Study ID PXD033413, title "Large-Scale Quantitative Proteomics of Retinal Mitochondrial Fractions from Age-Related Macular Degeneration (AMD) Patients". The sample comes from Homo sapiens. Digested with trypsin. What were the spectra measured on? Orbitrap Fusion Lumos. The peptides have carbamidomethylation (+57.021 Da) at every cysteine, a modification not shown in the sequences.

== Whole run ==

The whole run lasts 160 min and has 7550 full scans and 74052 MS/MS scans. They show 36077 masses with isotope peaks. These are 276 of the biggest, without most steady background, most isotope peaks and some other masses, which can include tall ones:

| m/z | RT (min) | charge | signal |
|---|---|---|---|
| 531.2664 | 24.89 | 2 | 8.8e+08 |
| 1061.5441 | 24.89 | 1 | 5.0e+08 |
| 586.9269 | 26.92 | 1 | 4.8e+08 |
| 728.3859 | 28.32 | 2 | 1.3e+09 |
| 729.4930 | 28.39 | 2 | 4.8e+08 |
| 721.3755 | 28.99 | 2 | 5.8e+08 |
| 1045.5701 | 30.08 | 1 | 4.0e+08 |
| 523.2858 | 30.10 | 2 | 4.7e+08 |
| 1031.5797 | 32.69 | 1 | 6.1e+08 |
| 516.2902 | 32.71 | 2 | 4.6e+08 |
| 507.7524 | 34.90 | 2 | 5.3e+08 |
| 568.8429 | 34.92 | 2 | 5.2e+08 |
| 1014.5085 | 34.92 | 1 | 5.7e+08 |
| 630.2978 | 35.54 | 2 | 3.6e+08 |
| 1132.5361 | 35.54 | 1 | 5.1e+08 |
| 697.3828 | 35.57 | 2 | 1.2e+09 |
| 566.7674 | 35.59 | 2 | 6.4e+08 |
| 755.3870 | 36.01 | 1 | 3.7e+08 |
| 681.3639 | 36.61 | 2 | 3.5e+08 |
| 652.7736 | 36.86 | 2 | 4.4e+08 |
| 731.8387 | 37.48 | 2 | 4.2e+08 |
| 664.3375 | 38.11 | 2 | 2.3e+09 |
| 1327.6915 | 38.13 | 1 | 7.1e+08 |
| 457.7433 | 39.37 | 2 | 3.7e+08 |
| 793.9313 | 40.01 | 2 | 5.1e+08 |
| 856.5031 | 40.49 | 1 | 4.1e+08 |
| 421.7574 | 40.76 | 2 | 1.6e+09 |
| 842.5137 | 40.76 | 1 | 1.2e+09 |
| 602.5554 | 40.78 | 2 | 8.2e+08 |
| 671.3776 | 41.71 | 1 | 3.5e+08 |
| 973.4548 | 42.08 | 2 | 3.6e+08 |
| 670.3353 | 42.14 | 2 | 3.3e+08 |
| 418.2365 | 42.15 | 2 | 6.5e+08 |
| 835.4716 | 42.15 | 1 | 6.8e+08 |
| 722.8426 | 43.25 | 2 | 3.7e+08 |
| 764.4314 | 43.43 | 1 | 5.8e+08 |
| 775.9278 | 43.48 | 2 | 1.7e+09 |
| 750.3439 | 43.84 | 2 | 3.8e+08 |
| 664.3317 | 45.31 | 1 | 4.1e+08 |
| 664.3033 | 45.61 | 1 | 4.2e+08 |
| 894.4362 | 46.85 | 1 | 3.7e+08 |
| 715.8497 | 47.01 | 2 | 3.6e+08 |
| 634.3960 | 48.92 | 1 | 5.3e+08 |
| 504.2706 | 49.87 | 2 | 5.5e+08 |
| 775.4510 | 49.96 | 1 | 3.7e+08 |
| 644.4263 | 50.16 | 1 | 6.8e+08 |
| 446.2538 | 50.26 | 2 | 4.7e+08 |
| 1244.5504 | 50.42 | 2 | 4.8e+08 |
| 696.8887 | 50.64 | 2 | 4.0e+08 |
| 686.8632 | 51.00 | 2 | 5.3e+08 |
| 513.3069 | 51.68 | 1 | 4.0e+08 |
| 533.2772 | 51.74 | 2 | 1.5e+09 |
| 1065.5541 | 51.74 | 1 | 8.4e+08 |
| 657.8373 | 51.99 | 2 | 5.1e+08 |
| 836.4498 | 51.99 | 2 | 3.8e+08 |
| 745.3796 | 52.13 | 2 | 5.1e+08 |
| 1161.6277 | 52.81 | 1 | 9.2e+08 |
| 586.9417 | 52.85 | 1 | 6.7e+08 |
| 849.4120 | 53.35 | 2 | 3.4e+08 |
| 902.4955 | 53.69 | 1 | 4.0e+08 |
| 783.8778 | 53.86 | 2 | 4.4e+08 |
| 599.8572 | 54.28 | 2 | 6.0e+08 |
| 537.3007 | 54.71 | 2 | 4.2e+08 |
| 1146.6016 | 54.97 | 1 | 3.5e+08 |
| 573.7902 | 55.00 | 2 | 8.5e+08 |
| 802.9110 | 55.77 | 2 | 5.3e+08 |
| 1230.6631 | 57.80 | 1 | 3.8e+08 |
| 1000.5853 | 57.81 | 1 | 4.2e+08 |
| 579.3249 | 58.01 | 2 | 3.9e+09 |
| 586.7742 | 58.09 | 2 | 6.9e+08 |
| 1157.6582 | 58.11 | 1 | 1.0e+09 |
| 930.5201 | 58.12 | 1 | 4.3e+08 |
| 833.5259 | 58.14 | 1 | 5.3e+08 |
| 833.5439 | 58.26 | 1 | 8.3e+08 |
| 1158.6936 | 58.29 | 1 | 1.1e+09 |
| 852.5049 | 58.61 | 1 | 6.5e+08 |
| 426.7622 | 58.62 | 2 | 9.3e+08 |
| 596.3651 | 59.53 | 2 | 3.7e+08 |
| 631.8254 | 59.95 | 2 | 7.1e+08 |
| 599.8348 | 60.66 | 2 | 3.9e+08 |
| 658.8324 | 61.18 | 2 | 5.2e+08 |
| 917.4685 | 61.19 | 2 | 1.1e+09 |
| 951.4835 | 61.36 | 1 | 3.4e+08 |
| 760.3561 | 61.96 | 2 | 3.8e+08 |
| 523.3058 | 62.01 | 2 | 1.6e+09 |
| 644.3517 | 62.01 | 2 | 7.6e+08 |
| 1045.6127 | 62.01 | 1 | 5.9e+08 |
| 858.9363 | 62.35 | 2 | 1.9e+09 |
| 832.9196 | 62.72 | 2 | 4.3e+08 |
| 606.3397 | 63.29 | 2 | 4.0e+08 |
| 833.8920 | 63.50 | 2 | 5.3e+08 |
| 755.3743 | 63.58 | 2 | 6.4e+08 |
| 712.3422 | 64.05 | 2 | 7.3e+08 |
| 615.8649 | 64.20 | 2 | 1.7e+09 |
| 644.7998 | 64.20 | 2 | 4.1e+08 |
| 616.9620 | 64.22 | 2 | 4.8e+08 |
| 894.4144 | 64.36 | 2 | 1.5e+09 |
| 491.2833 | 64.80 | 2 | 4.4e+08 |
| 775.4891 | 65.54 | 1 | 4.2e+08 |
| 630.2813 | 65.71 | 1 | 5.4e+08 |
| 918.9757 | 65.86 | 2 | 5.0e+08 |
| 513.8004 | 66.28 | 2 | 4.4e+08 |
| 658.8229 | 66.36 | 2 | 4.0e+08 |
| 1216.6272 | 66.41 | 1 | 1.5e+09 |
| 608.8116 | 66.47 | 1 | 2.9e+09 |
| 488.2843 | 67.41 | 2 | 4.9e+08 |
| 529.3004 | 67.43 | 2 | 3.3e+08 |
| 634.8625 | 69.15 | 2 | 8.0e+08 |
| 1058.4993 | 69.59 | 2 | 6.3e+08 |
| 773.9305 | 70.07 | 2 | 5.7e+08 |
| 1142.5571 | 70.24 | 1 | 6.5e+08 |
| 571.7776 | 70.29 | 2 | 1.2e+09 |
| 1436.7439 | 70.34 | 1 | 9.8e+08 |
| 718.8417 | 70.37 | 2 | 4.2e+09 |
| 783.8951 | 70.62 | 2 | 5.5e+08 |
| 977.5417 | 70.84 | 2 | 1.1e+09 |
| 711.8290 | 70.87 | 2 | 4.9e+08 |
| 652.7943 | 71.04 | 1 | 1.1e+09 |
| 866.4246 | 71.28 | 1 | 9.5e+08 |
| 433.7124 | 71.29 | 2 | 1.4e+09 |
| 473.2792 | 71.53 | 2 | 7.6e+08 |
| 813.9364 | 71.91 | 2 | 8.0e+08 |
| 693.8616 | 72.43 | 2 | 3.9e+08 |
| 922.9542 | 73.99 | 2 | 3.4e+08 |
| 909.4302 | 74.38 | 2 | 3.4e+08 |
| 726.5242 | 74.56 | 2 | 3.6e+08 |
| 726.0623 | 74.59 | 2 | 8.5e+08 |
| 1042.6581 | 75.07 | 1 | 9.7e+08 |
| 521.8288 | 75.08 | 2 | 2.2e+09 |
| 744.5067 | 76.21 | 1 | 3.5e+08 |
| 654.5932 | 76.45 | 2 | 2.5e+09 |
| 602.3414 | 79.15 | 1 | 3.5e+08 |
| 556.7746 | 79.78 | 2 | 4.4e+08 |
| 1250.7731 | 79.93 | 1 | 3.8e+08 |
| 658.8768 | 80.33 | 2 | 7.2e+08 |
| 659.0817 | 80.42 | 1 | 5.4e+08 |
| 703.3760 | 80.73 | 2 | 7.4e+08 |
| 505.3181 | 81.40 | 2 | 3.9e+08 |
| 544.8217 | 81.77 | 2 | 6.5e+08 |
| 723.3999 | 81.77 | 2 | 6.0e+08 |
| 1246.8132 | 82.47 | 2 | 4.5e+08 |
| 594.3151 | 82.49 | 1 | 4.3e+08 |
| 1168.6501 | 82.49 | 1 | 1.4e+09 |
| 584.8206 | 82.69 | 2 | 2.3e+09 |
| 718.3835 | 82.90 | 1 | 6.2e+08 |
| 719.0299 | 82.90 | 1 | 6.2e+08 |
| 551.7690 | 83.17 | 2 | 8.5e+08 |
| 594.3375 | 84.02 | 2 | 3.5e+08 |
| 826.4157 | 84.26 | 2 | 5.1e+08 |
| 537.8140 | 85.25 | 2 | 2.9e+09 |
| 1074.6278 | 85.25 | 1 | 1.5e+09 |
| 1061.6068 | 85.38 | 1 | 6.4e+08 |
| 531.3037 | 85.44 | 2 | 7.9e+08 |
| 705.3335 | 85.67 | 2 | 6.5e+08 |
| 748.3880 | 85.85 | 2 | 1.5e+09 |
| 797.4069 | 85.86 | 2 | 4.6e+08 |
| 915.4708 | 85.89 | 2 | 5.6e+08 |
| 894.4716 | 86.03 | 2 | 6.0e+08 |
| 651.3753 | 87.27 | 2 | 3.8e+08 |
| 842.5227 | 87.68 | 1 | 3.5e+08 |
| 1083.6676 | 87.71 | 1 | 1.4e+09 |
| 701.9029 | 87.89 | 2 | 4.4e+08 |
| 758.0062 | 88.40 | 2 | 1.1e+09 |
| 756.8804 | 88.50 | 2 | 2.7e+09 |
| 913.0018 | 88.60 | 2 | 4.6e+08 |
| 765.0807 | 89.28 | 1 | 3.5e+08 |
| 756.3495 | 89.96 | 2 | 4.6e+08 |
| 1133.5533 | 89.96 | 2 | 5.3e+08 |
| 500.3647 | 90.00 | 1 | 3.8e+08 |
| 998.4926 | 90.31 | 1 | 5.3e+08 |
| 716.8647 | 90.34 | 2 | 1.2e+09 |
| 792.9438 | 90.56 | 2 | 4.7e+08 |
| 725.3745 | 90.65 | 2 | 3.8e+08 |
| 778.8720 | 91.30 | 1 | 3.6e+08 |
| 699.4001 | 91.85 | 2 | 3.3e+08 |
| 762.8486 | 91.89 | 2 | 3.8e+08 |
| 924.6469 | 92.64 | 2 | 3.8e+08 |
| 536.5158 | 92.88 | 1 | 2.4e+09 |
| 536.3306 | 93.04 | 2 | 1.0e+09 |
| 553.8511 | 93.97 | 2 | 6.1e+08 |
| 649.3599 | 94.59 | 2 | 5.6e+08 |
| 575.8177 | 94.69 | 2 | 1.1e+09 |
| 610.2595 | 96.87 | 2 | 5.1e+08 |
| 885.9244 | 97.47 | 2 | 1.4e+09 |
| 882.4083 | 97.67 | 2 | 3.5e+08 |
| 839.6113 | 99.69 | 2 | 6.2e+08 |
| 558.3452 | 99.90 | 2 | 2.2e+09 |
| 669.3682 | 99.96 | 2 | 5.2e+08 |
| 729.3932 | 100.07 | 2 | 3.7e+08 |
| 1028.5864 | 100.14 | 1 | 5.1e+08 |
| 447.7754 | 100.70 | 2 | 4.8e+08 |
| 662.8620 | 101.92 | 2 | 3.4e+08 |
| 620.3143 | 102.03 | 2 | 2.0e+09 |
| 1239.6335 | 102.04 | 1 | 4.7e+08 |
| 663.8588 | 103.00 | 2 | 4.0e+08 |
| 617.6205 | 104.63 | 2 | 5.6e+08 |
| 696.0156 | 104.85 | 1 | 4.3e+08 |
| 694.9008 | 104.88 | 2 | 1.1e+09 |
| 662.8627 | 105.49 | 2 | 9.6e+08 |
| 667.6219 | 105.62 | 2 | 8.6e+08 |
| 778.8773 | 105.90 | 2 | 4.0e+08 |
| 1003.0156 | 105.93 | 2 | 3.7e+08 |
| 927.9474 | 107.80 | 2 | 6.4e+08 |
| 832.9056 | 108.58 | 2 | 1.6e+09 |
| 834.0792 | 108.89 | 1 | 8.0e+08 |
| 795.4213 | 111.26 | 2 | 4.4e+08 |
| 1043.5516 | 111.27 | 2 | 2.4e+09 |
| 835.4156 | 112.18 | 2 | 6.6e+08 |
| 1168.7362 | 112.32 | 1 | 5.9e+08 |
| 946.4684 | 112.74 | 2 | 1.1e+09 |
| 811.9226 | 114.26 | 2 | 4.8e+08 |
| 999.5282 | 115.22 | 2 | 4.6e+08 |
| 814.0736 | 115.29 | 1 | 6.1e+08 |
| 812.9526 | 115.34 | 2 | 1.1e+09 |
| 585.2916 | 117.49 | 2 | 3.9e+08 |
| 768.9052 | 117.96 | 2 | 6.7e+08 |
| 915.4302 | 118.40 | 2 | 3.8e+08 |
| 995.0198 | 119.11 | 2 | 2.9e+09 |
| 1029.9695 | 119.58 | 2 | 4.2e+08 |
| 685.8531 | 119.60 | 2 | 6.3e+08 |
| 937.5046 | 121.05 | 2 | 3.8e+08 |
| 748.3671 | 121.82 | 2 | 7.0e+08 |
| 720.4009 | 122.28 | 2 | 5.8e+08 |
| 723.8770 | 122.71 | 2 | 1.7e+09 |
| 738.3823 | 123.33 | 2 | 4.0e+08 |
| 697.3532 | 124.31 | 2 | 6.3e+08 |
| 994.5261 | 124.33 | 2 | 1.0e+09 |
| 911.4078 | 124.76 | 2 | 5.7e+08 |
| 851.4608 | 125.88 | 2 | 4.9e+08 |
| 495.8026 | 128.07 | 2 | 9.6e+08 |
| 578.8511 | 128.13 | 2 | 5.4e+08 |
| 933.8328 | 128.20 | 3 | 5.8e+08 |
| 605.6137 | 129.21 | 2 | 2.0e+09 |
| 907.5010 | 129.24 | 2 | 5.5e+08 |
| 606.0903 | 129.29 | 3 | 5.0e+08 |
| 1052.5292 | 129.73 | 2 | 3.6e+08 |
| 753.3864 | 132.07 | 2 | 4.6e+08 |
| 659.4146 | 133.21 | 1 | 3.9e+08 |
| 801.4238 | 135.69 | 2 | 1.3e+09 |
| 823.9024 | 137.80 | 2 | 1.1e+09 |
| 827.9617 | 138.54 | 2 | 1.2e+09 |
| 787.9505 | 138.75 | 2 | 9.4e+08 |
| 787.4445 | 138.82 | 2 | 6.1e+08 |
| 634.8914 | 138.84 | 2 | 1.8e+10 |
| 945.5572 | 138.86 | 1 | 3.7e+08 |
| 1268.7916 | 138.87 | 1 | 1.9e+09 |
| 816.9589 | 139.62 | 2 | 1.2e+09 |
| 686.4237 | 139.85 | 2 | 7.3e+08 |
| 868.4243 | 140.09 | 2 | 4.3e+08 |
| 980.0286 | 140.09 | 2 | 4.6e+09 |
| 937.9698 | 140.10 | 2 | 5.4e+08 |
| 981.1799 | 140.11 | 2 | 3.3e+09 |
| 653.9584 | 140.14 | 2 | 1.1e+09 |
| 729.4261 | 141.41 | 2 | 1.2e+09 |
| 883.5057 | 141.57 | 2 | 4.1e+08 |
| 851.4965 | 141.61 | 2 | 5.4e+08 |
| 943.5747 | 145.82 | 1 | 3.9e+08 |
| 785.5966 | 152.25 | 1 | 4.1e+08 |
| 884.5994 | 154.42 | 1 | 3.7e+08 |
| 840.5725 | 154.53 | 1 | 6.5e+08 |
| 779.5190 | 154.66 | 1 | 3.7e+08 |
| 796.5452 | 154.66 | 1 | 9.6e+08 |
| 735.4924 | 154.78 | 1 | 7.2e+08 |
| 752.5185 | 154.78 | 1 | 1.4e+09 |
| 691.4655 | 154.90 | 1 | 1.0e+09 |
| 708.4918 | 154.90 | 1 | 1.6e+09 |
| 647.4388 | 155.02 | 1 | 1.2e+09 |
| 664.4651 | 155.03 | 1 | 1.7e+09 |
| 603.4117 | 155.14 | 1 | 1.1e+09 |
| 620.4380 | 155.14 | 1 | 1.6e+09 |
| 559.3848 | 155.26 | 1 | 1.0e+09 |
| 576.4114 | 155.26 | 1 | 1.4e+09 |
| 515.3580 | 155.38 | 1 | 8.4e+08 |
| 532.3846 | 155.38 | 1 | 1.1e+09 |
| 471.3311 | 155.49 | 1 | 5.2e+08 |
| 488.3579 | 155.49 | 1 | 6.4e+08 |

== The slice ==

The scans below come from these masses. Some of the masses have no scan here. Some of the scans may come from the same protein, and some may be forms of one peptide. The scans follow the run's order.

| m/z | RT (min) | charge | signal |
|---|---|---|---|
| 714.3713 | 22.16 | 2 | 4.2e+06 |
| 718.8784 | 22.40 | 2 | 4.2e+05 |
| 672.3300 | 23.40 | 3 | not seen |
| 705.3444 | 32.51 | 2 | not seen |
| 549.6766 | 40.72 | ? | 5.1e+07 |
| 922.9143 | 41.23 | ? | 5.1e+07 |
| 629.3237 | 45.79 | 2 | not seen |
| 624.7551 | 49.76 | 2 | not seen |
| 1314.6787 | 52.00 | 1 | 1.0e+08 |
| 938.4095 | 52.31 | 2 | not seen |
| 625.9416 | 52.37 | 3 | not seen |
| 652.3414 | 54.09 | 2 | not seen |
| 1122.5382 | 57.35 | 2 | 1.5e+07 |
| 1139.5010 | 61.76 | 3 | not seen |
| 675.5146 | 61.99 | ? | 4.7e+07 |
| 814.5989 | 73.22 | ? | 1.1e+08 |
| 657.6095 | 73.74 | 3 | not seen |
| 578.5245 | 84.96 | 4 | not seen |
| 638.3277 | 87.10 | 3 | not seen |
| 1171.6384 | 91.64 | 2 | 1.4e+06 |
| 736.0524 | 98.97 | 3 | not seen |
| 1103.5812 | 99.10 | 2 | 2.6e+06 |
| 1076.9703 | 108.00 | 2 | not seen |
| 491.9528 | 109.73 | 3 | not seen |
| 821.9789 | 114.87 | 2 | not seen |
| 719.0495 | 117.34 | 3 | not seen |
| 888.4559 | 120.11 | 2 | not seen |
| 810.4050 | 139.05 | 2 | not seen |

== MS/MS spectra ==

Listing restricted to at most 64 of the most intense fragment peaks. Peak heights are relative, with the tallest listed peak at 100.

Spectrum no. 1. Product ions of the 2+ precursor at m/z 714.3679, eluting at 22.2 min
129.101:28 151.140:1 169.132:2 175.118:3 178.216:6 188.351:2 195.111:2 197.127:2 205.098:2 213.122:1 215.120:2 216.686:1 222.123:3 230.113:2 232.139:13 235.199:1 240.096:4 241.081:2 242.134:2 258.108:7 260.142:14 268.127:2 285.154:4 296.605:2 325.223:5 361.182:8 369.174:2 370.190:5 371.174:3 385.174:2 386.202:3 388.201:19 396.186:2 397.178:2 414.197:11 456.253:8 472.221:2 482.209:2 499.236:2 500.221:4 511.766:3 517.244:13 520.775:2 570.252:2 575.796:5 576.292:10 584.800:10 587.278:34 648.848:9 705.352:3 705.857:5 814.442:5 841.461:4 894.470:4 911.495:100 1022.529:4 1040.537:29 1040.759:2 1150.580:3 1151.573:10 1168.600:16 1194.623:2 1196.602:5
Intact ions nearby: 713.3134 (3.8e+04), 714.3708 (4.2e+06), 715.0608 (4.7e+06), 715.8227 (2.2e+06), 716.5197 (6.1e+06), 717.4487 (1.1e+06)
Peak labels:
* 175.118 = y1
* 232.139 = y2
* 361.182 = y3
* 587.278 = y5
* 814.442 = y7
* 911.495 = y8
* 456.253 = y8++
* 1040.537 = y9
* 520.775 = y9++
* 1168.600 = y10
* 584.800 = y10++
* 648.848 = y11++
* 260.142 = b2
* 388.201 = b3
* 517.244 = b4
* 841.461 = b7
* 1196.602 = b10
* 472.221 = y4-H2O
* 570.252 = y5-NH3
* 894.470 = y8-NH3
* 1022.529 = y9-H2O
* 511.766 = y9-H2O++
* 1150.580 = y10-H2O
* 1151.573 = y10-NH3
* 575.796 = y10-H2O++
* 576.292 = y10-NH3++
* 242.134 = b2-H2O
* 370.190 = b3-H2O
* 371.174 = b3-NH3
* 499.236 = b4-H2O
* 500.221 = b4-NH3
* 705.857 = precursor-NH3++
* 169.132 = internal PV-CO
* 197.127 = internal PV
* 230.113 = internal QE-CO
* 240.096 = internal QE-H2O
* 258.108 = internal QE
* 325.223 = internal PVK
* 386.202 = internal KQE
Likeliest peptide: MKQEPVKPEEGR
Confidence in the match: 99%
Next best: n/a
From: Transforming protein RhoA (RHOA, P61586)

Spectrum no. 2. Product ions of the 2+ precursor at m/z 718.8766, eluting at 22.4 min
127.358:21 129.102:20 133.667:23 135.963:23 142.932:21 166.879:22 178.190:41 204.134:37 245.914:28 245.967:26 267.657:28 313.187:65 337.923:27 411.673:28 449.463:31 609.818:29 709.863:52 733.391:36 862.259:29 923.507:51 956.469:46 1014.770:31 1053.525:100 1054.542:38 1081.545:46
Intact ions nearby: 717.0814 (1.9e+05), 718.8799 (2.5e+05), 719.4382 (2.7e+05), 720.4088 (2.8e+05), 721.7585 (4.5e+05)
Peak labels:
* 204.134 = y2
* 956.469 = y9
* 1053.525 = y10
* 313.187 = b3
* 129.102 = y1-H2O
* 709.863 = precursor-H2O++
Likeliest peptide: ALQAPHSPSKTDGK
Confidence in the match: 90%
Next best: n/a
From: Pre-B-cell leukemia transcription factor-interacting protein 1 (PBXIP1, Q96AQ6)

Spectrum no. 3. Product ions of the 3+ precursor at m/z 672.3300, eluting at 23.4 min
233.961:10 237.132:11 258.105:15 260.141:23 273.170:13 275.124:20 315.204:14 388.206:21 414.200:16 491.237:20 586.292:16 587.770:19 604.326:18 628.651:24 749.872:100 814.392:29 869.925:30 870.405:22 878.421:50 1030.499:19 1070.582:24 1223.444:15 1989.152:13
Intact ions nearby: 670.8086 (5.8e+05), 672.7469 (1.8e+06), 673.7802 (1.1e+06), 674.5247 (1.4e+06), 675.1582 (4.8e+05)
Compared with scan 1, the neutral mass is about 587.25 Da heavier. Shared peaks include scan 1's b2. Shifted by that mass, divided by the ion's charge: that scan's y8++ to 749.872 (y13++ here), y9++ to 814.392 (y14++ here), y10++ to 878.421 (y15++ here).
Peak labels:
* 491.237 = y4
* 587.770 = y10++
* 749.872 = y13++
* 814.392 = y14++
* 878.421 = y15++
* 628.651 = y16+++
* 260.141 = b2
* 258.105 = internal QE
Likeliest peptide: MKQEPVKPEEGRDMANR
Confidence in the match: 90%
Next best: n/a
From: Transforming protein RhoA (RHOA, P61586)

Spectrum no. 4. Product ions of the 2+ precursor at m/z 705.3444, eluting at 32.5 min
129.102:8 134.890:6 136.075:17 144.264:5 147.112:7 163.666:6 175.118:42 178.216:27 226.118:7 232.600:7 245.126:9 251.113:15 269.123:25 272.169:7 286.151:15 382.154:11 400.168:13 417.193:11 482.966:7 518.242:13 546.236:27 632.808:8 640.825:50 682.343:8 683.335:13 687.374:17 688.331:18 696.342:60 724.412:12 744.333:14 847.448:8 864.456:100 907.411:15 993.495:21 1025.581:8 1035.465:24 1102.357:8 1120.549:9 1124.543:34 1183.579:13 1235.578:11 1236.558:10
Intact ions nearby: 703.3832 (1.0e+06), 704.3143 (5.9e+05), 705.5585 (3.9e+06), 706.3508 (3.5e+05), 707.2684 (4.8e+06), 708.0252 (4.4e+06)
Peak labels:
* 175.118 = y1
* 864.456 = y7
* 993.495 = y8
* 1124.543 = y9
* 640.825 = y10++
* 286.151 = b2
* 417.193 = b3
* 546.236 = b4
* 744.333 = b6
* 907.411 = b7
* 1035.465 = b8
* 518.242 = b8++
* 1235.578 = b10
* 245.126 = y2-NH3
* 269.123 = b2-NH3
* 400.168 = b3-NH3
* 696.342 = precursor-H2O++
* 136.075 = imm(Y)
Likeliest peptide: ERMEPTYQLSR
Confidence in the match: 99%
Next best: n/a
From: Syntaxin-binding protein 2 (STXBP2, Q15833)

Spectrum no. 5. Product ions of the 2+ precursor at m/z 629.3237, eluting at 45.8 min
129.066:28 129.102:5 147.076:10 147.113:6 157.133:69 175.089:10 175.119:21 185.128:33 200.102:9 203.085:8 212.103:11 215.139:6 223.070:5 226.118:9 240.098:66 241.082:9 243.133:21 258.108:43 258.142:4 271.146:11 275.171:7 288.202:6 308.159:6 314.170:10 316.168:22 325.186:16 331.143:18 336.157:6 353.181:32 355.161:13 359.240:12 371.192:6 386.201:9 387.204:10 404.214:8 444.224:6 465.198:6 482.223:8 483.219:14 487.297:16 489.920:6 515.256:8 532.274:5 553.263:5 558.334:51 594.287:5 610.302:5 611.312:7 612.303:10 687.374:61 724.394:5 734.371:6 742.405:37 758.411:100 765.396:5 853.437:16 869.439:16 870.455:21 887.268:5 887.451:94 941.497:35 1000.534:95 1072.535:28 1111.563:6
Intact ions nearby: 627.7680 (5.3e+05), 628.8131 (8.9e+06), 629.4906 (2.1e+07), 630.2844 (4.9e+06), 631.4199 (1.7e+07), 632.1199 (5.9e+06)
Peak labels:
* 175.119 = y1
* 288.202 = y2
* 359.240 = y3
* 487.297 = y4
* 558.334 = y5
* 687.374 = y6
* 758.411 = y7
* 887.451 = y8
* 1000.534 = y9
* 258.108 = b2
* 371.192 = b3
* 869.439 = y8-H2O
* 1111.563 = y10-NH3
* 240.098 = b2-H2O
* 241.082 = b2-NH3
* 353.181 = b3-H2O
* 482.223 = b4-H2O
* 553.263 = b5-H2O
* 200.102 = internal AQ
* 215.139 = internal LE-CO
* 243.133 = internal LE
* 314.170 = internal LEA
Likeliest peptide: EQLEAEAQALR
Confidence in the match: 99%
Next best: n/a
From: Pre-B-cell leukemia transcription factor-interacting protein 1 (PBXIP1, Q96AQ6)
Further peaks fit a co-eluting peptide: AIMAQLPQEQK, charge 2, m/z 628.84; its peaks: y1 147.113, b2 185.128, y2 275.171, b3 316.168, b4 387.204, y3 404.214, y4 532.274, y6 742.405, y8 941.497, y9 1072.535

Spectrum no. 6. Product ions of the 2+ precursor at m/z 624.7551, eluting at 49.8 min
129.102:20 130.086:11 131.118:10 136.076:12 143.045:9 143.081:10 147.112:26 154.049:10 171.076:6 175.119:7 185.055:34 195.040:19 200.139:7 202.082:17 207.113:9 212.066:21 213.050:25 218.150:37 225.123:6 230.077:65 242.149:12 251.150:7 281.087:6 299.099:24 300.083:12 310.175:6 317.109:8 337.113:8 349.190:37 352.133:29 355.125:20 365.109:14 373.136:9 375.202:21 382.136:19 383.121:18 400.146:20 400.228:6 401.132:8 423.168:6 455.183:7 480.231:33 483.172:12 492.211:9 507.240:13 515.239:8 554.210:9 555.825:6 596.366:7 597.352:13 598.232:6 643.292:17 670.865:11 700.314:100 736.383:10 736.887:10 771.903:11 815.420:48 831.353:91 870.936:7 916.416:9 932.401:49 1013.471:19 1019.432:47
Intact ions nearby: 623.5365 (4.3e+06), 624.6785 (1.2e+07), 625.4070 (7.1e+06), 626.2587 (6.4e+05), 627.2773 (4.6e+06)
Peak labels:
* 147.112 = y1
* 218.150 = y2
* 349.190 = y3
* 480.231 = y4
* 643.292 = y5
* 700.314 = y6
* 831.353 = y7
* 932.401 = y8
* 1019.432 = y9
* 230.077 = b2
* 317.109 = b3
* 129.102 = y1-H2O
* 130.086 = y1-NH3
* 200.139 = y2-H2O
* 212.066 = b2-H2O
* 213.050 = b2-NH3
* 299.099 = b3-H2O
* 300.083 = b3-NH3
* 400.146 = b4-H2O
* 401.132 = b4-NH3
* 202.082 = a2
* 352.133 = internal MGY
* 483.172 = internal MGYM
* 136.076 = imm(Y)
Likeliest peptide: DNSTMGYMMAK
Confidence in the match: 99%
Next best: n/a
From: Heat shock protein HSP 90-beta (HSP90AB1, P08238) (or a close relative)

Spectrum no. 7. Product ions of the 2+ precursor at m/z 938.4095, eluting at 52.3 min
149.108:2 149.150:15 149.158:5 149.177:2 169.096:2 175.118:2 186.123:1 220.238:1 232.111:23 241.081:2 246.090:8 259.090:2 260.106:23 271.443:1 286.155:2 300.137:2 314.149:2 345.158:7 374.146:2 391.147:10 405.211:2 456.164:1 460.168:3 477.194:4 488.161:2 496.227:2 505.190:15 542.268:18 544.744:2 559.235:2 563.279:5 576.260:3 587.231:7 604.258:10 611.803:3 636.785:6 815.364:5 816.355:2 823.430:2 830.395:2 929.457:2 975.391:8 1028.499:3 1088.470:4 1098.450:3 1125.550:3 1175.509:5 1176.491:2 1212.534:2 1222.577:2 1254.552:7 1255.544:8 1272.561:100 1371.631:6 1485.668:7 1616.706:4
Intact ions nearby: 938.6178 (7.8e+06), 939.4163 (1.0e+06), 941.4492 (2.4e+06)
Peak labels:
* 175.118 = y1
* 405.211 = y3
* 542.268 = y4
* 815.364 = y7
* 975.391 = y8
* 1088.470 = y9
* 544.744 = y9++
* 1175.509 = y10
* 1272.561 = y11
* 636.785 = y11++
* 1371.631 = y12
* 1485.668 = y13
* 1616.706 = y14
* 260.106 = b2
* 391.147 = b3
* 505.190 = b4
* 604.258 = b5
* 1254.552 = y11-H2O
* 1255.544 = y11-NH3
* 488.161 = b4-NH3
* 587.231 = b5-NH3
* 232.111 = a2
* 477.194 = a4
* 576.260 = a5
* 246.090 = internal MN
* 345.158 = internal VMN
Likeliest peptide: CVMNVPSLCGTDHTER
Confidence in the match: 99%
Next best: n/a
From: Protein kinase C beta type (PRKCB, P05771)

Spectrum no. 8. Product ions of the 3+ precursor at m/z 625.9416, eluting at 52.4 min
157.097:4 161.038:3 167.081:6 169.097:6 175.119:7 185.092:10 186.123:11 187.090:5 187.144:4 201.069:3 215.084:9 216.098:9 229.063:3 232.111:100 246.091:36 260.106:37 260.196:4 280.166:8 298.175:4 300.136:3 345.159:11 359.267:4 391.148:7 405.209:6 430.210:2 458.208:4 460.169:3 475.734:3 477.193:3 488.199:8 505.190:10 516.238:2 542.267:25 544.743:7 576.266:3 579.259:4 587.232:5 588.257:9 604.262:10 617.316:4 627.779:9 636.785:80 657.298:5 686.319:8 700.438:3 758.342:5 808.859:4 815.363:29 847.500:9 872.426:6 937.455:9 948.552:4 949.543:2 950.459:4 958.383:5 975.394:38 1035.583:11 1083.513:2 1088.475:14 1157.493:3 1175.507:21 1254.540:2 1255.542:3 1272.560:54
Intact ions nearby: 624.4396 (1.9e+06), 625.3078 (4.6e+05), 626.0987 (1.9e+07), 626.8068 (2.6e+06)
Same neutral mass as scan 7, at another charge and at about the same time. Shared peaks include that scan's y4, y7, y8, y9, y9++, y10, y11 and y11++.
Peak labels:
* 175.119 = y1
* 405.209 = y3
* 542.267 = y4
* 657.298 = y5
* 758.342 = y6
* 815.363 = y7
* 975.394 = y8
* 488.199 = y8++
* 1088.475 = y9
* 544.743 = y9++
* 1175.507 = y10
* 588.257 = y10++
* 1272.560 = y11
* 636.785 = y11++
* 686.319 = y12++
* 808.859 = y14++
* 260.106 = b2
* 391.148 = b3
* 505.190 = b4
* 604.262 = b5
* 1157.493 = y10-H2O
* 579.259 = y10-H2O++
* 1254.540 = y11-H2O
* 1255.542 = y11-NH3
* 627.779 = y11-H2O++
* 587.232 = b5-NH3
* 232.111 = a2
* 477.193 = a4
* 576.266 = a5
* 157.097 = internal PS-CO
* 167.081 = internal PS-H2O
* 185.092 = internal PS
* 246.091 = internal MN
* 280.166 = internal PSL-H2O
* 298.175 = internal PSL
* 345.159 = internal VMN
* 458.208 = internal PSLC
Likeliest peptide: CVMNVPSLCGTDHTER
Confidence in the match: 99%
Next best: n/a
From: Protein kinase C beta type (PRKCB, P05771)

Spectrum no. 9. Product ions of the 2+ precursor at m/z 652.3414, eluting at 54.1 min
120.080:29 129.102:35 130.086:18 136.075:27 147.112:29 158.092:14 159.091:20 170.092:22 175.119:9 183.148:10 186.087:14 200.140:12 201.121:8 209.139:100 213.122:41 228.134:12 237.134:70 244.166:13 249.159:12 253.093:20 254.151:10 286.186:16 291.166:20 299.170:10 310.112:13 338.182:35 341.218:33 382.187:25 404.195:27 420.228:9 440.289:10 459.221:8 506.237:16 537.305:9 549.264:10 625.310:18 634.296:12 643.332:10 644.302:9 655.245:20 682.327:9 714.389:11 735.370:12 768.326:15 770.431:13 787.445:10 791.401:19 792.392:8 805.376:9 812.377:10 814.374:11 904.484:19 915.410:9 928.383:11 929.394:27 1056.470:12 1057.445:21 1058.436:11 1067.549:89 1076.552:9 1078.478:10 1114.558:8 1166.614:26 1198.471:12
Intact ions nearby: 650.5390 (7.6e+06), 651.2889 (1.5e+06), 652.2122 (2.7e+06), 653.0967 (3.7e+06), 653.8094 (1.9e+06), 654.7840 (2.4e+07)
Peak labels:
* 147.112 = y1
* 420.228 = y3
* 791.401 = y7
* 904.484 = y8
* 1067.549 = y9
* 1166.614 = y10
* 237.134 = b2
* 129.102 = y1-H2O
* 130.086 = y1-NH3
* 382.187 = b3-H2O
* 209.139 = a2
* 643.332 = precursor-H2O++
* 136.075 = imm(Y)
* 159.091 = imm(W)
Likeliest peptide: HVYLSGINSWK
Confidence in the match: 99%
Next best: n/a
From: Carnitine O-palmitoyltransferase 1, muscle isoform (CPT1B, Q92523)

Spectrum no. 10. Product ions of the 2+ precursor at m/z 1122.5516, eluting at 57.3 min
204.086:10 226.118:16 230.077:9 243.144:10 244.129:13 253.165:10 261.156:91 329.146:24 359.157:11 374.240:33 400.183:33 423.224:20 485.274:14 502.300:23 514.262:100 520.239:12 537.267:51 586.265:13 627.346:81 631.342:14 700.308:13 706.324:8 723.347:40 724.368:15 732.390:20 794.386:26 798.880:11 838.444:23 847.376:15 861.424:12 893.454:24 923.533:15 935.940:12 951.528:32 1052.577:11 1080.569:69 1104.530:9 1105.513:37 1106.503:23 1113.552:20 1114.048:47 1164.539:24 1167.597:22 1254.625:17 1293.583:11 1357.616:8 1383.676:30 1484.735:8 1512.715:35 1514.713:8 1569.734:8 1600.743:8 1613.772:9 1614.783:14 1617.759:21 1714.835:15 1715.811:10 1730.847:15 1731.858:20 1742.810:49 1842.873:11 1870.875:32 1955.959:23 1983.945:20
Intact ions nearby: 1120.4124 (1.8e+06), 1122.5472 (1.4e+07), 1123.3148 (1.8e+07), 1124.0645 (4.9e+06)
Peak labels:
* 261.156 = y2
* 374.240 = y3
* 502.300 = y4
* 631.342 = y5
* 732.390 = y6
* 861.424 = y7
* 1164.539 = y10
* 1293.583 = y11
* 1617.759 = y14
* 1730.847 = y15
* 514.262 = b4
* 627.346 = b5
* 838.444 = b7
* 951.528 = b8
* 1080.569 = b9
* 1167.597 = b10
* 1254.625 = b11
* 1383.676 = b12
* 1512.715 = b13
* 1613.772 = b14
* 1742.810 = b15
* 1870.875 = b16
* 935.940 = b16++
* 1983.945 = b17
* 243.144 = y2-H2O
* 244.129 = y2-NH3
* 485.274 = y4-NH3
* 1600.743 = y14-NH3
* 253.165 = b2-NH3
* 798.880 = b14-NH3++
* 923.533 = a8
* 1052.577 = a9
* 1842.873 = a16
* 1955.959 = a17
* 1113.552 = precursor-H2O++
* 1114.048 = precursor-NH3++
* 359.157 = internal TEQ
* 1614.783 = b14 iso1
* 1731.858 = y15 iso1
Likeliest peptide: IREDLPNLESSEETEQINK
Confidence in the match: 99%
Next best: n/a
From: Vacuolar protein sorting-associated protein 35 (VPS35, Q96QK1)

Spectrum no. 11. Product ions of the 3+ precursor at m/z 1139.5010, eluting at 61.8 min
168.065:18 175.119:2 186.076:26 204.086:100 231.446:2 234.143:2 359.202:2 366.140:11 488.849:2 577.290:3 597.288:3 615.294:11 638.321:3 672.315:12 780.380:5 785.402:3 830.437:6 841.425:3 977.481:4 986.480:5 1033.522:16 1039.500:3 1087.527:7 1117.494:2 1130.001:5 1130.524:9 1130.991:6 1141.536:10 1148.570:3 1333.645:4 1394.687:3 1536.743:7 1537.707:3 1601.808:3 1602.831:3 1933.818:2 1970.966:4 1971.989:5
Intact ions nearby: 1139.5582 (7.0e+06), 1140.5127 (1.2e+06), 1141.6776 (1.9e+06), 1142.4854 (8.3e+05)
Peak labels:
* 234.143 = y2
* 577.290 = y6
* 830.437 = y9
* 1130.524 = y12
* 841.425 = b7
* 1141.536 = b10
* 1394.687 = b13
* 638.321 = b6-NH3
* 168.065 = ox HexNAc-2H2O
* 186.076 = ox HexNAc-H2O
* 204.086 = ox HexNAc
* 366.140 = ox HexHexNAc
* 1087.527 = Y1++
* 1970.966 = Y0
Likeliest peptide: LQGLENWGQDPGVSANASK plus an N-glycan near 1445 Da; its composition is open, taking the precursor as the M+1 isotope peak
Confidence in the match: 90%
Next best: n/a
From: Pre-B-cell leukemia transcription factor-interacting protein 1 (PBXIP1, Q96AQ6)

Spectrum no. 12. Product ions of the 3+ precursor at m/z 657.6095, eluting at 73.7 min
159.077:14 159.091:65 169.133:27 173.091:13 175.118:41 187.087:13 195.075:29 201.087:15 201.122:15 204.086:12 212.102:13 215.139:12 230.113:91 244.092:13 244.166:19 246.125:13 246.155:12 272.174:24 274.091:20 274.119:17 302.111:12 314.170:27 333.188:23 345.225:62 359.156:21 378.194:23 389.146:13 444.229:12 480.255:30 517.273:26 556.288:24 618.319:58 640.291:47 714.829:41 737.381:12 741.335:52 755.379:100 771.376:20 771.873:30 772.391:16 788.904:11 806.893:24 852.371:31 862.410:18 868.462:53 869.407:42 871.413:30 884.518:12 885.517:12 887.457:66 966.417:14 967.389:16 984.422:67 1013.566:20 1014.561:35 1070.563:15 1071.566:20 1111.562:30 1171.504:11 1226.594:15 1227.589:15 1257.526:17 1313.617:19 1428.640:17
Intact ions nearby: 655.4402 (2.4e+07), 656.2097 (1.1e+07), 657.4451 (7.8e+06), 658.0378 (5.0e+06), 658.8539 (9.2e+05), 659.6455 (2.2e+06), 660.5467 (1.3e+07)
Peak labels:
* 175.118 = y1
* 246.155 = y2
* 333.188 = y3
* 480.255 = y4
* 640.291 = y5
* 741.335 = y6
* 869.407 = y7
* 984.422 = y8
* 1257.526 = y10
* 852.371 = y7-NH3
* 966.417 = y8-H2O
* 967.389 = y8-NH3
* 389.146 = internal SWD
* 159.091 = imm(W)
Likeliest peptide: ESEDGPVSWDQTCFSAR
Confidence in the match: 99%
Next best: n/a
From: Zinc transporter ZIP12 (SLC39A12, Q504Y0)

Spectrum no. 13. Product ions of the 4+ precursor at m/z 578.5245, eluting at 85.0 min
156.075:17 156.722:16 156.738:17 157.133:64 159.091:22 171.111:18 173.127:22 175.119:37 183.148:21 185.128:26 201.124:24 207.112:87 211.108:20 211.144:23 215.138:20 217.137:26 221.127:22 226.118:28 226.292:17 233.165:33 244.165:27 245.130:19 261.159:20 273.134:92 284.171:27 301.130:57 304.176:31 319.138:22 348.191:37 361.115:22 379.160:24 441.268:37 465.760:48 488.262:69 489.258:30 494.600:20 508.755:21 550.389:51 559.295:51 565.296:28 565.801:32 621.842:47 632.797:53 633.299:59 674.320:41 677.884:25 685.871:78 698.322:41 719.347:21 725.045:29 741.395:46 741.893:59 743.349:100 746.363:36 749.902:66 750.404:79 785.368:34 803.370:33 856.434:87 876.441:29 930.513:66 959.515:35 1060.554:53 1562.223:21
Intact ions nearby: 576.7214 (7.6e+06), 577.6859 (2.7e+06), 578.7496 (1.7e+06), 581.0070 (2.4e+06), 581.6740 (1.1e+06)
Peak labels:
* 284.171 = y2
* 559.295 = y5
* 674.320 = y6
* 803.370 = y7
* 719.347 = y12++
* 304.176 = b2
* 488.262 = b4
* 632.797 = b10++
* 698.322 = b11++
* 785.368 = y7-H2O
* 746.363 = b12-NH3++
* 633.299 = b10++ iso1
Likeliest peptide: RFPSQEEFKDMIEDAGFHK
Confidence in the match: 99%
Next best: n/a
From: 2-methoxy-6-polyprenyl-1,4-benzoquinol methylase, mitochondrial (COQ5, Q5HYK3)

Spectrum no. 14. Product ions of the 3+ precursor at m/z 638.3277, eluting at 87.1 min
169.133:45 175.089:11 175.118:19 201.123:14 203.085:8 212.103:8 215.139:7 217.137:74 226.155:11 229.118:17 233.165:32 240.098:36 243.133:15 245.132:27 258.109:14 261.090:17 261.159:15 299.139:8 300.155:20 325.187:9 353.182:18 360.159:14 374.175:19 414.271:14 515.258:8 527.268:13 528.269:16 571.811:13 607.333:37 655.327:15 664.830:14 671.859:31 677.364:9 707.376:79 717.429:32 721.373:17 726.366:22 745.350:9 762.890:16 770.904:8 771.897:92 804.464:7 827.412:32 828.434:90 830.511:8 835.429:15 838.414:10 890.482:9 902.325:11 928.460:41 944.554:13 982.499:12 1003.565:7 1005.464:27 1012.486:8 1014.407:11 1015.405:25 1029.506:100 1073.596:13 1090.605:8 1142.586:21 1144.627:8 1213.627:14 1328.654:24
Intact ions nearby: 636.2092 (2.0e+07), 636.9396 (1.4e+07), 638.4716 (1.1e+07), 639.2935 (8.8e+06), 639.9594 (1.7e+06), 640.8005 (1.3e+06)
Peak labels:
* 175.118 = y1
* 571.811 = y9++
* 607.333 = y10++
* 671.859 = y11++
* 707.376 = y12++
* 771.897 = y13++
* 828.434 = y14++
* 258.109 = b2
* 528.269 = y4-H2O
* 762.890 = y13-H2O++
* 240.098 = b2-H2O
* 353.182 = b3-H2O
Likeliest peptide: EQLEAEAQALRQELER
Confidence in the match: 90%
Next best: n/a
From: Pre-B-cell leukemia transcription factor-interacting protein 1 (PBXIP1, Q96AQ6)
Further peaks fit a co-eluting peptide: IMEVIDAITTTAQSHQR, charge 3, m/z 638.66; its peaks: b2 245.132, b3 374.175, y4 527.268, y5 655.327, y6 726.366, y7 827.412, y8 928.460, y9 1029.506, y10 1142.586, y11 1213.627, y12 1328.654

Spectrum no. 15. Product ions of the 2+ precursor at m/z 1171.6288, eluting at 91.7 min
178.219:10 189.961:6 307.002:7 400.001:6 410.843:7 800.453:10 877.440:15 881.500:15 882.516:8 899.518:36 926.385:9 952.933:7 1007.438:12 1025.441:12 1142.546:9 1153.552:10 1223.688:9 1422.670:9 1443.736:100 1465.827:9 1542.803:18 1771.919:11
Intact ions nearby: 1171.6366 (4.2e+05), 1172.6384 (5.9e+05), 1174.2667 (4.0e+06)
Peak labels:
* 877.440 = y7
* 1443.736 = y12
* 1542.803 = y13
* 1771.919 = y15
* 800.453 = b7
* 899.518 = b8
* 1465.827 = b13
* 881.500 = b8-H2O
Likeliest peptide: AKEEITKVPENLLPFAVQCR
Confidence in the match: 60%
Next best: n/a
From: Ubiquitin conjugation factor E4 A (UBE4A, Q14139), if the peptide is right

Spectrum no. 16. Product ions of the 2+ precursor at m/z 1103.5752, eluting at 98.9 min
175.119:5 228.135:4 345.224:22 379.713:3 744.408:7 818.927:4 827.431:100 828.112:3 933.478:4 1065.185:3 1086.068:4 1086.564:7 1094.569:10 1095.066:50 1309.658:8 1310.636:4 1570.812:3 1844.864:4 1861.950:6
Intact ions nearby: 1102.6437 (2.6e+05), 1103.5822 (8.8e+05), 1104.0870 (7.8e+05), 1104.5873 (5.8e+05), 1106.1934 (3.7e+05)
Peak labels:
* 175.119 = y1
* 345.224 = y3
* 744.408 = y6
* 1086.564 = y10
* 827.431 = y15++
* 933.478 = y17++
* 228.135 = b2
* 1094.569 = precursor-H2O++
* 1095.066 = precursor-NH3++
Likeliest peptide: QVLPDPEVLEAVGDRQDGLR
Confidence in the match: 90%
Next best: n/a
From: Pre-B-cell leukemia transcription factor-interacting protein 1 (PBXIP1, Q96AQ6)

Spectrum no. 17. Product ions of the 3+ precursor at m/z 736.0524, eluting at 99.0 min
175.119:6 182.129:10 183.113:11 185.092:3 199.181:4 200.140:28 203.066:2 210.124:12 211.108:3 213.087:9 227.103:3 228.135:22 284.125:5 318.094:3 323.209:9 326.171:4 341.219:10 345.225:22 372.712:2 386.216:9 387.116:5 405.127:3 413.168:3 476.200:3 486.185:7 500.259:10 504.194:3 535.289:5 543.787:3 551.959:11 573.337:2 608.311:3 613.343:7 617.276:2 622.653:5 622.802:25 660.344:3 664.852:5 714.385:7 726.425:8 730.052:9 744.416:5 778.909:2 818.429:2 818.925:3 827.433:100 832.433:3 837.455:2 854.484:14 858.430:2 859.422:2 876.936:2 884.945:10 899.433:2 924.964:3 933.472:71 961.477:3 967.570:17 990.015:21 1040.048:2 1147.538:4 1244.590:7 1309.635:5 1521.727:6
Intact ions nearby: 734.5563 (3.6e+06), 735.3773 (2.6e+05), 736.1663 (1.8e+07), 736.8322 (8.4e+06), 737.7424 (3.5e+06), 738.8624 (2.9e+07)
Same neutral mass as scan 16, at another charge and at about the same time. Recurring here: scan 16's b2, y1, y3, y6, y15++ and y17++.
Peak labels:
* 175.119 = y1
* 345.225 = y3
* 744.416 = y6
* 372.712 = y6++
* 543.787 = y10++
* 608.311 = y11++
* 664.852 = y12++
* 714.385 = y13++
* 778.909 = y14++
* 827.433 = y15++
* 884.945 = y16++
* 933.472 = y17++
* 622.653 = y17+++
* 990.015 = y18++
* 660.344 = y18+++
* 228.135 = b2
* 341.219 = b3
* 899.433 = y8-NH3
* 818.429 = y15-H2O++
* 818.925 = y15-NH3++
* 924.964 = y17-NH3++
* 210.124 = b2-H2O
* 211.108 = b2-NH3
* 323.209 = b3-H2O
* 535.289 = b5-H2O
* 200.140 = a2
* 730.052 = precursor-H2O+++
* 185.092 = internal PD-CO
* 213.087 = internal PD
* 227.103 = internal PE
* 326.171 = internal LPD
Likeliest peptide: QVLPDPEVLEAVGDRQDGLR
Confidence in the match: 99%
Next best: n/a
From: Pre-B-cell leukemia transcription factor-interacting protein 1 (PBXIP1, Q96AQ6)
Further peaks fit a co-eluting peptide: SDDSVIQLLNPNR, charge 2, m/z 735.88; its peaks: b2 203.066, b3 318.094, y3 386.216, b4 405.127, y4 500.259, b5 504.194, y5 613.343, b6 617.276, y6 726.425, y7 854.484, y8 967.570

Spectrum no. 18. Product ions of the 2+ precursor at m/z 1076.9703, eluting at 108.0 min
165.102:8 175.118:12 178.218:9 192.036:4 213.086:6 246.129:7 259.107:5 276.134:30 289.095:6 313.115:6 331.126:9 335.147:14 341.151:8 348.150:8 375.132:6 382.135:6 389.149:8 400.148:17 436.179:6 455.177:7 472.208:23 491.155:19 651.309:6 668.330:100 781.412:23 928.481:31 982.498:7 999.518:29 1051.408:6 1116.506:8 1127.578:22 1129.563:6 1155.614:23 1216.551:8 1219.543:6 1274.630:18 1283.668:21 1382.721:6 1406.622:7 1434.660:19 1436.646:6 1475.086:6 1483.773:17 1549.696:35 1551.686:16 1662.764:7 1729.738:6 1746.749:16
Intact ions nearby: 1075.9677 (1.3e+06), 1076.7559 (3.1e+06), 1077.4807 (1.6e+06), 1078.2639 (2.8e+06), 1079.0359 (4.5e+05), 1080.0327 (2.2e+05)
Peak labels:
* 175.118 = y1
* 335.147 = y2
* 472.208 = y3
* 668.330 = y5
* 781.412 = y6
* 928.481 = y7
* 999.518 = y8
* 1127.578 = y9
* 1274.630 = y10
* 1434.660 = y11
* 1549.696 = y12
* 1662.764 = y13
* 331.126 = b3
* 491.155 = b4
* 455.177 = y3-NH3
* 651.309 = y5-NH3
* 982.498 = y8-NH3
* 313.115 = b3-H2O
* 276.134 = internal FQ
* 289.095 = internal QC
* 389.149 = internal CID
Likeliest peptide: DSQCIDCFQAFLPVHCR
Confidence in the match: 99%
Next best: n/a
From: GPI alpha-1,4-mannosyltransferase I, stabilizing subunit (PIGX, Q8TBF5)

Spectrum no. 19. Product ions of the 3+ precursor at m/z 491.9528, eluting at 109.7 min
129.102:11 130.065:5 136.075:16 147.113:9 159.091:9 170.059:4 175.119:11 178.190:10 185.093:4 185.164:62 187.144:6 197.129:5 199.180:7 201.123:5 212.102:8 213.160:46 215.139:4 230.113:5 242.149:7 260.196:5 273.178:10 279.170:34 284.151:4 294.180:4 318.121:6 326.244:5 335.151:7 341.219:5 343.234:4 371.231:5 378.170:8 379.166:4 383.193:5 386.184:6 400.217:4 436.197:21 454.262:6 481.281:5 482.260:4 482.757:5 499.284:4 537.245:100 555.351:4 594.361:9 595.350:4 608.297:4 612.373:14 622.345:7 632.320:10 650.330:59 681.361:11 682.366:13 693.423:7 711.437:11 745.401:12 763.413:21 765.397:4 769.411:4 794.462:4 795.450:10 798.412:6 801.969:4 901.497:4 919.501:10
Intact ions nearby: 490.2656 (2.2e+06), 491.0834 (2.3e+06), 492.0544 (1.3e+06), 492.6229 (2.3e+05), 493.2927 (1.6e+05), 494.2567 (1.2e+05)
Peak labels:
* 175.119 = y1
* 335.151 = y2
* 436.197 = y3
* 537.245 = y4
* 650.330 = y5
* 763.413 = y6
* 919.501 = y8
* 213.160 = b2
* 341.219 = b3
* 555.351 = b5
* 612.373 = b6
* 711.437 = b7
* 318.121 = y2-NH3
* 632.320 = y5-H2O
* 745.401 = y6-H2O
* 901.497 = y8-H2O
* 622.345 = y11-H2O++
* 594.361 = b6-H2O
* 595.350 = b6-NH3
* 693.423 = b7-H2O
* 185.164 = a2
* 187.144 = internal TL-CO
* 197.129 = internal TL-H2O
* 212.102 = internal QT-H2O
* 215.139 = internal TL
* 230.113 = internal QT
* 242.149 = internal LQ
* 326.244 = internal VLL
* 371.231 = internal TLGV
* 400.217 = internal QTLG
Likeliest peptide: VLQTLGVLLTTCR
Confidence in the match: 99%
Next best: n/a
From: Nucleotide exchange factor SIL1 (SIL1, Q9H173)

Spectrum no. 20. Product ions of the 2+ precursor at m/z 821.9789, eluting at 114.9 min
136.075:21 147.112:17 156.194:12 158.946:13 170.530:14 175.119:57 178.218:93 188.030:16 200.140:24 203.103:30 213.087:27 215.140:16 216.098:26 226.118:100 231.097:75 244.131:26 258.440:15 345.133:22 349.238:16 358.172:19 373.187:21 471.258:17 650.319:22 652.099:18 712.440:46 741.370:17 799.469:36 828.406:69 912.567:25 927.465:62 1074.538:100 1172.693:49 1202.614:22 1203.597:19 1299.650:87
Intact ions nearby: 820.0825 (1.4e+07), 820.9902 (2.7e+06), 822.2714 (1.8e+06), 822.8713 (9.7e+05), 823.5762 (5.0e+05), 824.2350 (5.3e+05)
Peak labels:
* 147.112 = y1
* 712.440 = y6
* 799.469 = y7
* 912.567 = y8
* 1172.693 = y10
* 244.131 = b2
* 358.172 = b3
* 471.258 = b4
* 226.118 = b2-H2O
Likeliest peptide: DKNIFLLSPNLLQK
Confidence in the match: 99%
Next best: n/a
From: Peroxisomal ATPase PEX1 (PEX1, O43933)
Further peaks fit a co-eluting peptide: TELPQFVSYFQQR, charge 2, m/z 821.91; its peaks: y1 175.119, b2 231.097, y5 741.370, y6 828.406, y7 927.465, y8 1074.538, y10 1299.650

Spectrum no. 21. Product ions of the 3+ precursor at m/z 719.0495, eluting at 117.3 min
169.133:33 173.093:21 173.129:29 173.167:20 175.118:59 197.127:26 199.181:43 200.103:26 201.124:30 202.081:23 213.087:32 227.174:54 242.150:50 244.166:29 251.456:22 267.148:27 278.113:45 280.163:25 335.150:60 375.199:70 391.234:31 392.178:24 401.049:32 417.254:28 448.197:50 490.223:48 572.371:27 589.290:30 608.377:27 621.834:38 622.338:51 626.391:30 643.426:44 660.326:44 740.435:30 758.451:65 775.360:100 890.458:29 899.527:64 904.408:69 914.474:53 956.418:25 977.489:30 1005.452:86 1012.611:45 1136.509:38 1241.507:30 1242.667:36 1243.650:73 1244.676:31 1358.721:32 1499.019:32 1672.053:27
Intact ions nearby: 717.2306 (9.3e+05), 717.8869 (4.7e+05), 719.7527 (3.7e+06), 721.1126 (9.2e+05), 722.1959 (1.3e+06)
Peak labels:
* 417.254 = y3
* 643.426 = y5
* 758.451 = y6
* 1242.667 = y10
* 621.834 = y10++
* 391.234 = b3
* 740.435 = y6-H2O
* 622.338 = y10++ iso1
Likeliest peptide: KYVFFLDPCNLDLINRK
Confidence in the match: 90%
Next best: n/a
From: Choline transporter-like protein 1 (SLC44A1, Q8WWI5)
Further peaks fit a co-eluting peptide: ILLQGTPVAQMTEDAVDAER, charge 3, m/z 719.70; its peaks: y1 175.118, b2 227.174, y3 375.199, y4 490.223, y5 589.290, b6 626.391, y6 660.326, y7 775.360, y9 1005.452

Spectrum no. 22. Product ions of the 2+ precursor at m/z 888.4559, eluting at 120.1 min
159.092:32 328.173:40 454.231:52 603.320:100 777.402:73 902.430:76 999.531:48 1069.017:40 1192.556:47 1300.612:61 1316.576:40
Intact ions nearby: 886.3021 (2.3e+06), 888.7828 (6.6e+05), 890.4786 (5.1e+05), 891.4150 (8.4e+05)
Peak labels:
* 777.402 = y6
* 999.531 = b8
* 1300.612 = b10
* 159.092 = imm(W)
Likeliest peptide: RLSVEIWDWDLTSR
Confidence in the match: 60%
Next best: n/a
From: Protein kinase C beta type (PRKCB, P05771), if the peptide is right

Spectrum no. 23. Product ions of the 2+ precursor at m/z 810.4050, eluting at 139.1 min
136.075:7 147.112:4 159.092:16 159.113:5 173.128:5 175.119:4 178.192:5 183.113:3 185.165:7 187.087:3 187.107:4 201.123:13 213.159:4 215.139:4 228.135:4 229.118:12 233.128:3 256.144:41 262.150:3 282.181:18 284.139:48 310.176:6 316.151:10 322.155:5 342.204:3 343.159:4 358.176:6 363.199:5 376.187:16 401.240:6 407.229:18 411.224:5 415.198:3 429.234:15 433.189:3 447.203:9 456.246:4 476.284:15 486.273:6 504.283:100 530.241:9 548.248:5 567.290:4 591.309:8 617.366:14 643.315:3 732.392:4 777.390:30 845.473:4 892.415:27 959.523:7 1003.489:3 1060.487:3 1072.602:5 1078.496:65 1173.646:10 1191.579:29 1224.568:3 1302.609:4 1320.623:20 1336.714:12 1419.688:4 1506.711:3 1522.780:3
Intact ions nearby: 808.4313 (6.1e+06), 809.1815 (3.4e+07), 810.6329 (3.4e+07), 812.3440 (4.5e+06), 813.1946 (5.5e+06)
Peak labels:
* 175.119 = y1
* 262.150 = y2
* 363.199 = y3
* 476.284 = y4
* 591.309 = y5
* 777.390 = y6
* 892.415 = y7
* 1078.496 = y8
* 1191.579 = y9
* 1320.623 = y10
* 1419.688 = y11
* 1506.711 = y12
* 201.123 = b2
* 429.234 = b4
* 1060.487 = y8-H2O
* 1302.609 = y10-H2O
* 183.113 = b2-H2O
* 282.181 = b3-H2O
* 411.224 = b4-H2O
* 173.128 = a2
* 401.240 = a4
* 159.113 = internal SV-CO
* 187.107 = internal SV
* 215.139 = internal LT
* 229.118 = internal VE
* 316.151 = internal SVE
* 342.204 = internal VEI
* 415.198 = internal IWD
* 159.092 = imm(W)
Likeliest peptide: LSVEIWDWDLTSR
Confidence in the match: 99%
Next best: n/a
From: Protein kinase C beta type (PRKCB, P05771)

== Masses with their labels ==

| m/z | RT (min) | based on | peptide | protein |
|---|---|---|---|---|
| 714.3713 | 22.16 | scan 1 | MKQEPVKPEEGR | RHOA |
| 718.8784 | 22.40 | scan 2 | ALQAPHSPSKTDGK | PBXIP1 |
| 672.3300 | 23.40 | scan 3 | MKQEPVKPEEGRDMANR | RHOA |
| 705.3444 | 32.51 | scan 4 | ERMEPTYQLSR | STXBP2 |
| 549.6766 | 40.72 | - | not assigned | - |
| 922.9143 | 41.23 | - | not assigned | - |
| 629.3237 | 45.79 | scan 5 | EQLEAEAQALR | PBXIP1 |
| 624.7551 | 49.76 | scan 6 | DNSTMGYMMAK | HSP90AB1 (or a close relative) |
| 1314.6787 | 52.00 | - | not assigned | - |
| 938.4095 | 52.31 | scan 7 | CVMNVPSLCGTDHTER | PRKCB |
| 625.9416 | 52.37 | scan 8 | CVMNVPSLCGTDHTER | PRKCB |
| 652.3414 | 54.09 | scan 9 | HVYLSGINSWK | CPT1B |
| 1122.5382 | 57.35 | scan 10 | IREDLPNLESSEETEQINK | VPS35 |
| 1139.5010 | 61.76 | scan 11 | LQGLENWGQDPGVSANASK carrying about 1445 Da of N-glycan of unsettled composition, taking the precursor as the M+1 isotope peak | PBXIP1 |
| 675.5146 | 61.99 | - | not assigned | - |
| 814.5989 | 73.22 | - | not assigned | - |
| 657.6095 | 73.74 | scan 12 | ESEDGPVSWDQTCFSAR | SLC39A12 |
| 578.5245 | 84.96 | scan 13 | RFPSQEEFKDMIEDAGFHK | COQ5 |
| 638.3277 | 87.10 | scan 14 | EQLEAEAQALRQELER | PBXIP1 |
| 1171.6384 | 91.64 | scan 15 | AKEEITKVPENLLPFAVQCR (uncertain) | UBE4A, if the peptide is right |
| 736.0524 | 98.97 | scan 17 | QVLPDPEVLEAVGDRQDGLR | PBXIP1 |
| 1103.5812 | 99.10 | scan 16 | QVLPDPEVLEAVGDRQDGLR | PBXIP1 |
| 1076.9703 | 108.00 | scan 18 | DSQCIDCFQAFLPVHCR | PIGX |
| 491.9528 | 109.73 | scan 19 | VLQTLGVLLTTCR | SIL1 |
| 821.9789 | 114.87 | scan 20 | DKNIFLLSPNLLQK | PEX1 |
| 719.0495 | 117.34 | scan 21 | KYVFFLDPCNLDLINRK | SLC44A1 |
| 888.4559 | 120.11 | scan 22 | RLSVEIWDWDLTSR (uncertain) | PRKCB, if the peptide is right |
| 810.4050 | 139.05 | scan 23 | LSVEIWDWDLTSR | PRKCB |

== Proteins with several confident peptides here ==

- Scans 1 and 3: 2 peptides of Transforming protein RhoA (RHOA, P61586). These scans cover residues 134-150 of its 193 residues.
- Scans 2, 5, 11, 14, 16 and 17: 5 peptides of Pre-B-cell leukemia transcription factor-interacting protein 1 (PBXIP1, Q96AQ6). These scans cover residues 37-50, 231-250, 385-400 and 440-458 of its 731 residues.
- Scans 7, 8 and 23: 2 peptides of Protein kinase C beta type (PRKCB, P05771). These scans cover residues 143-158 and 240-252 of its 671 residues. Scan 22 may belong here too.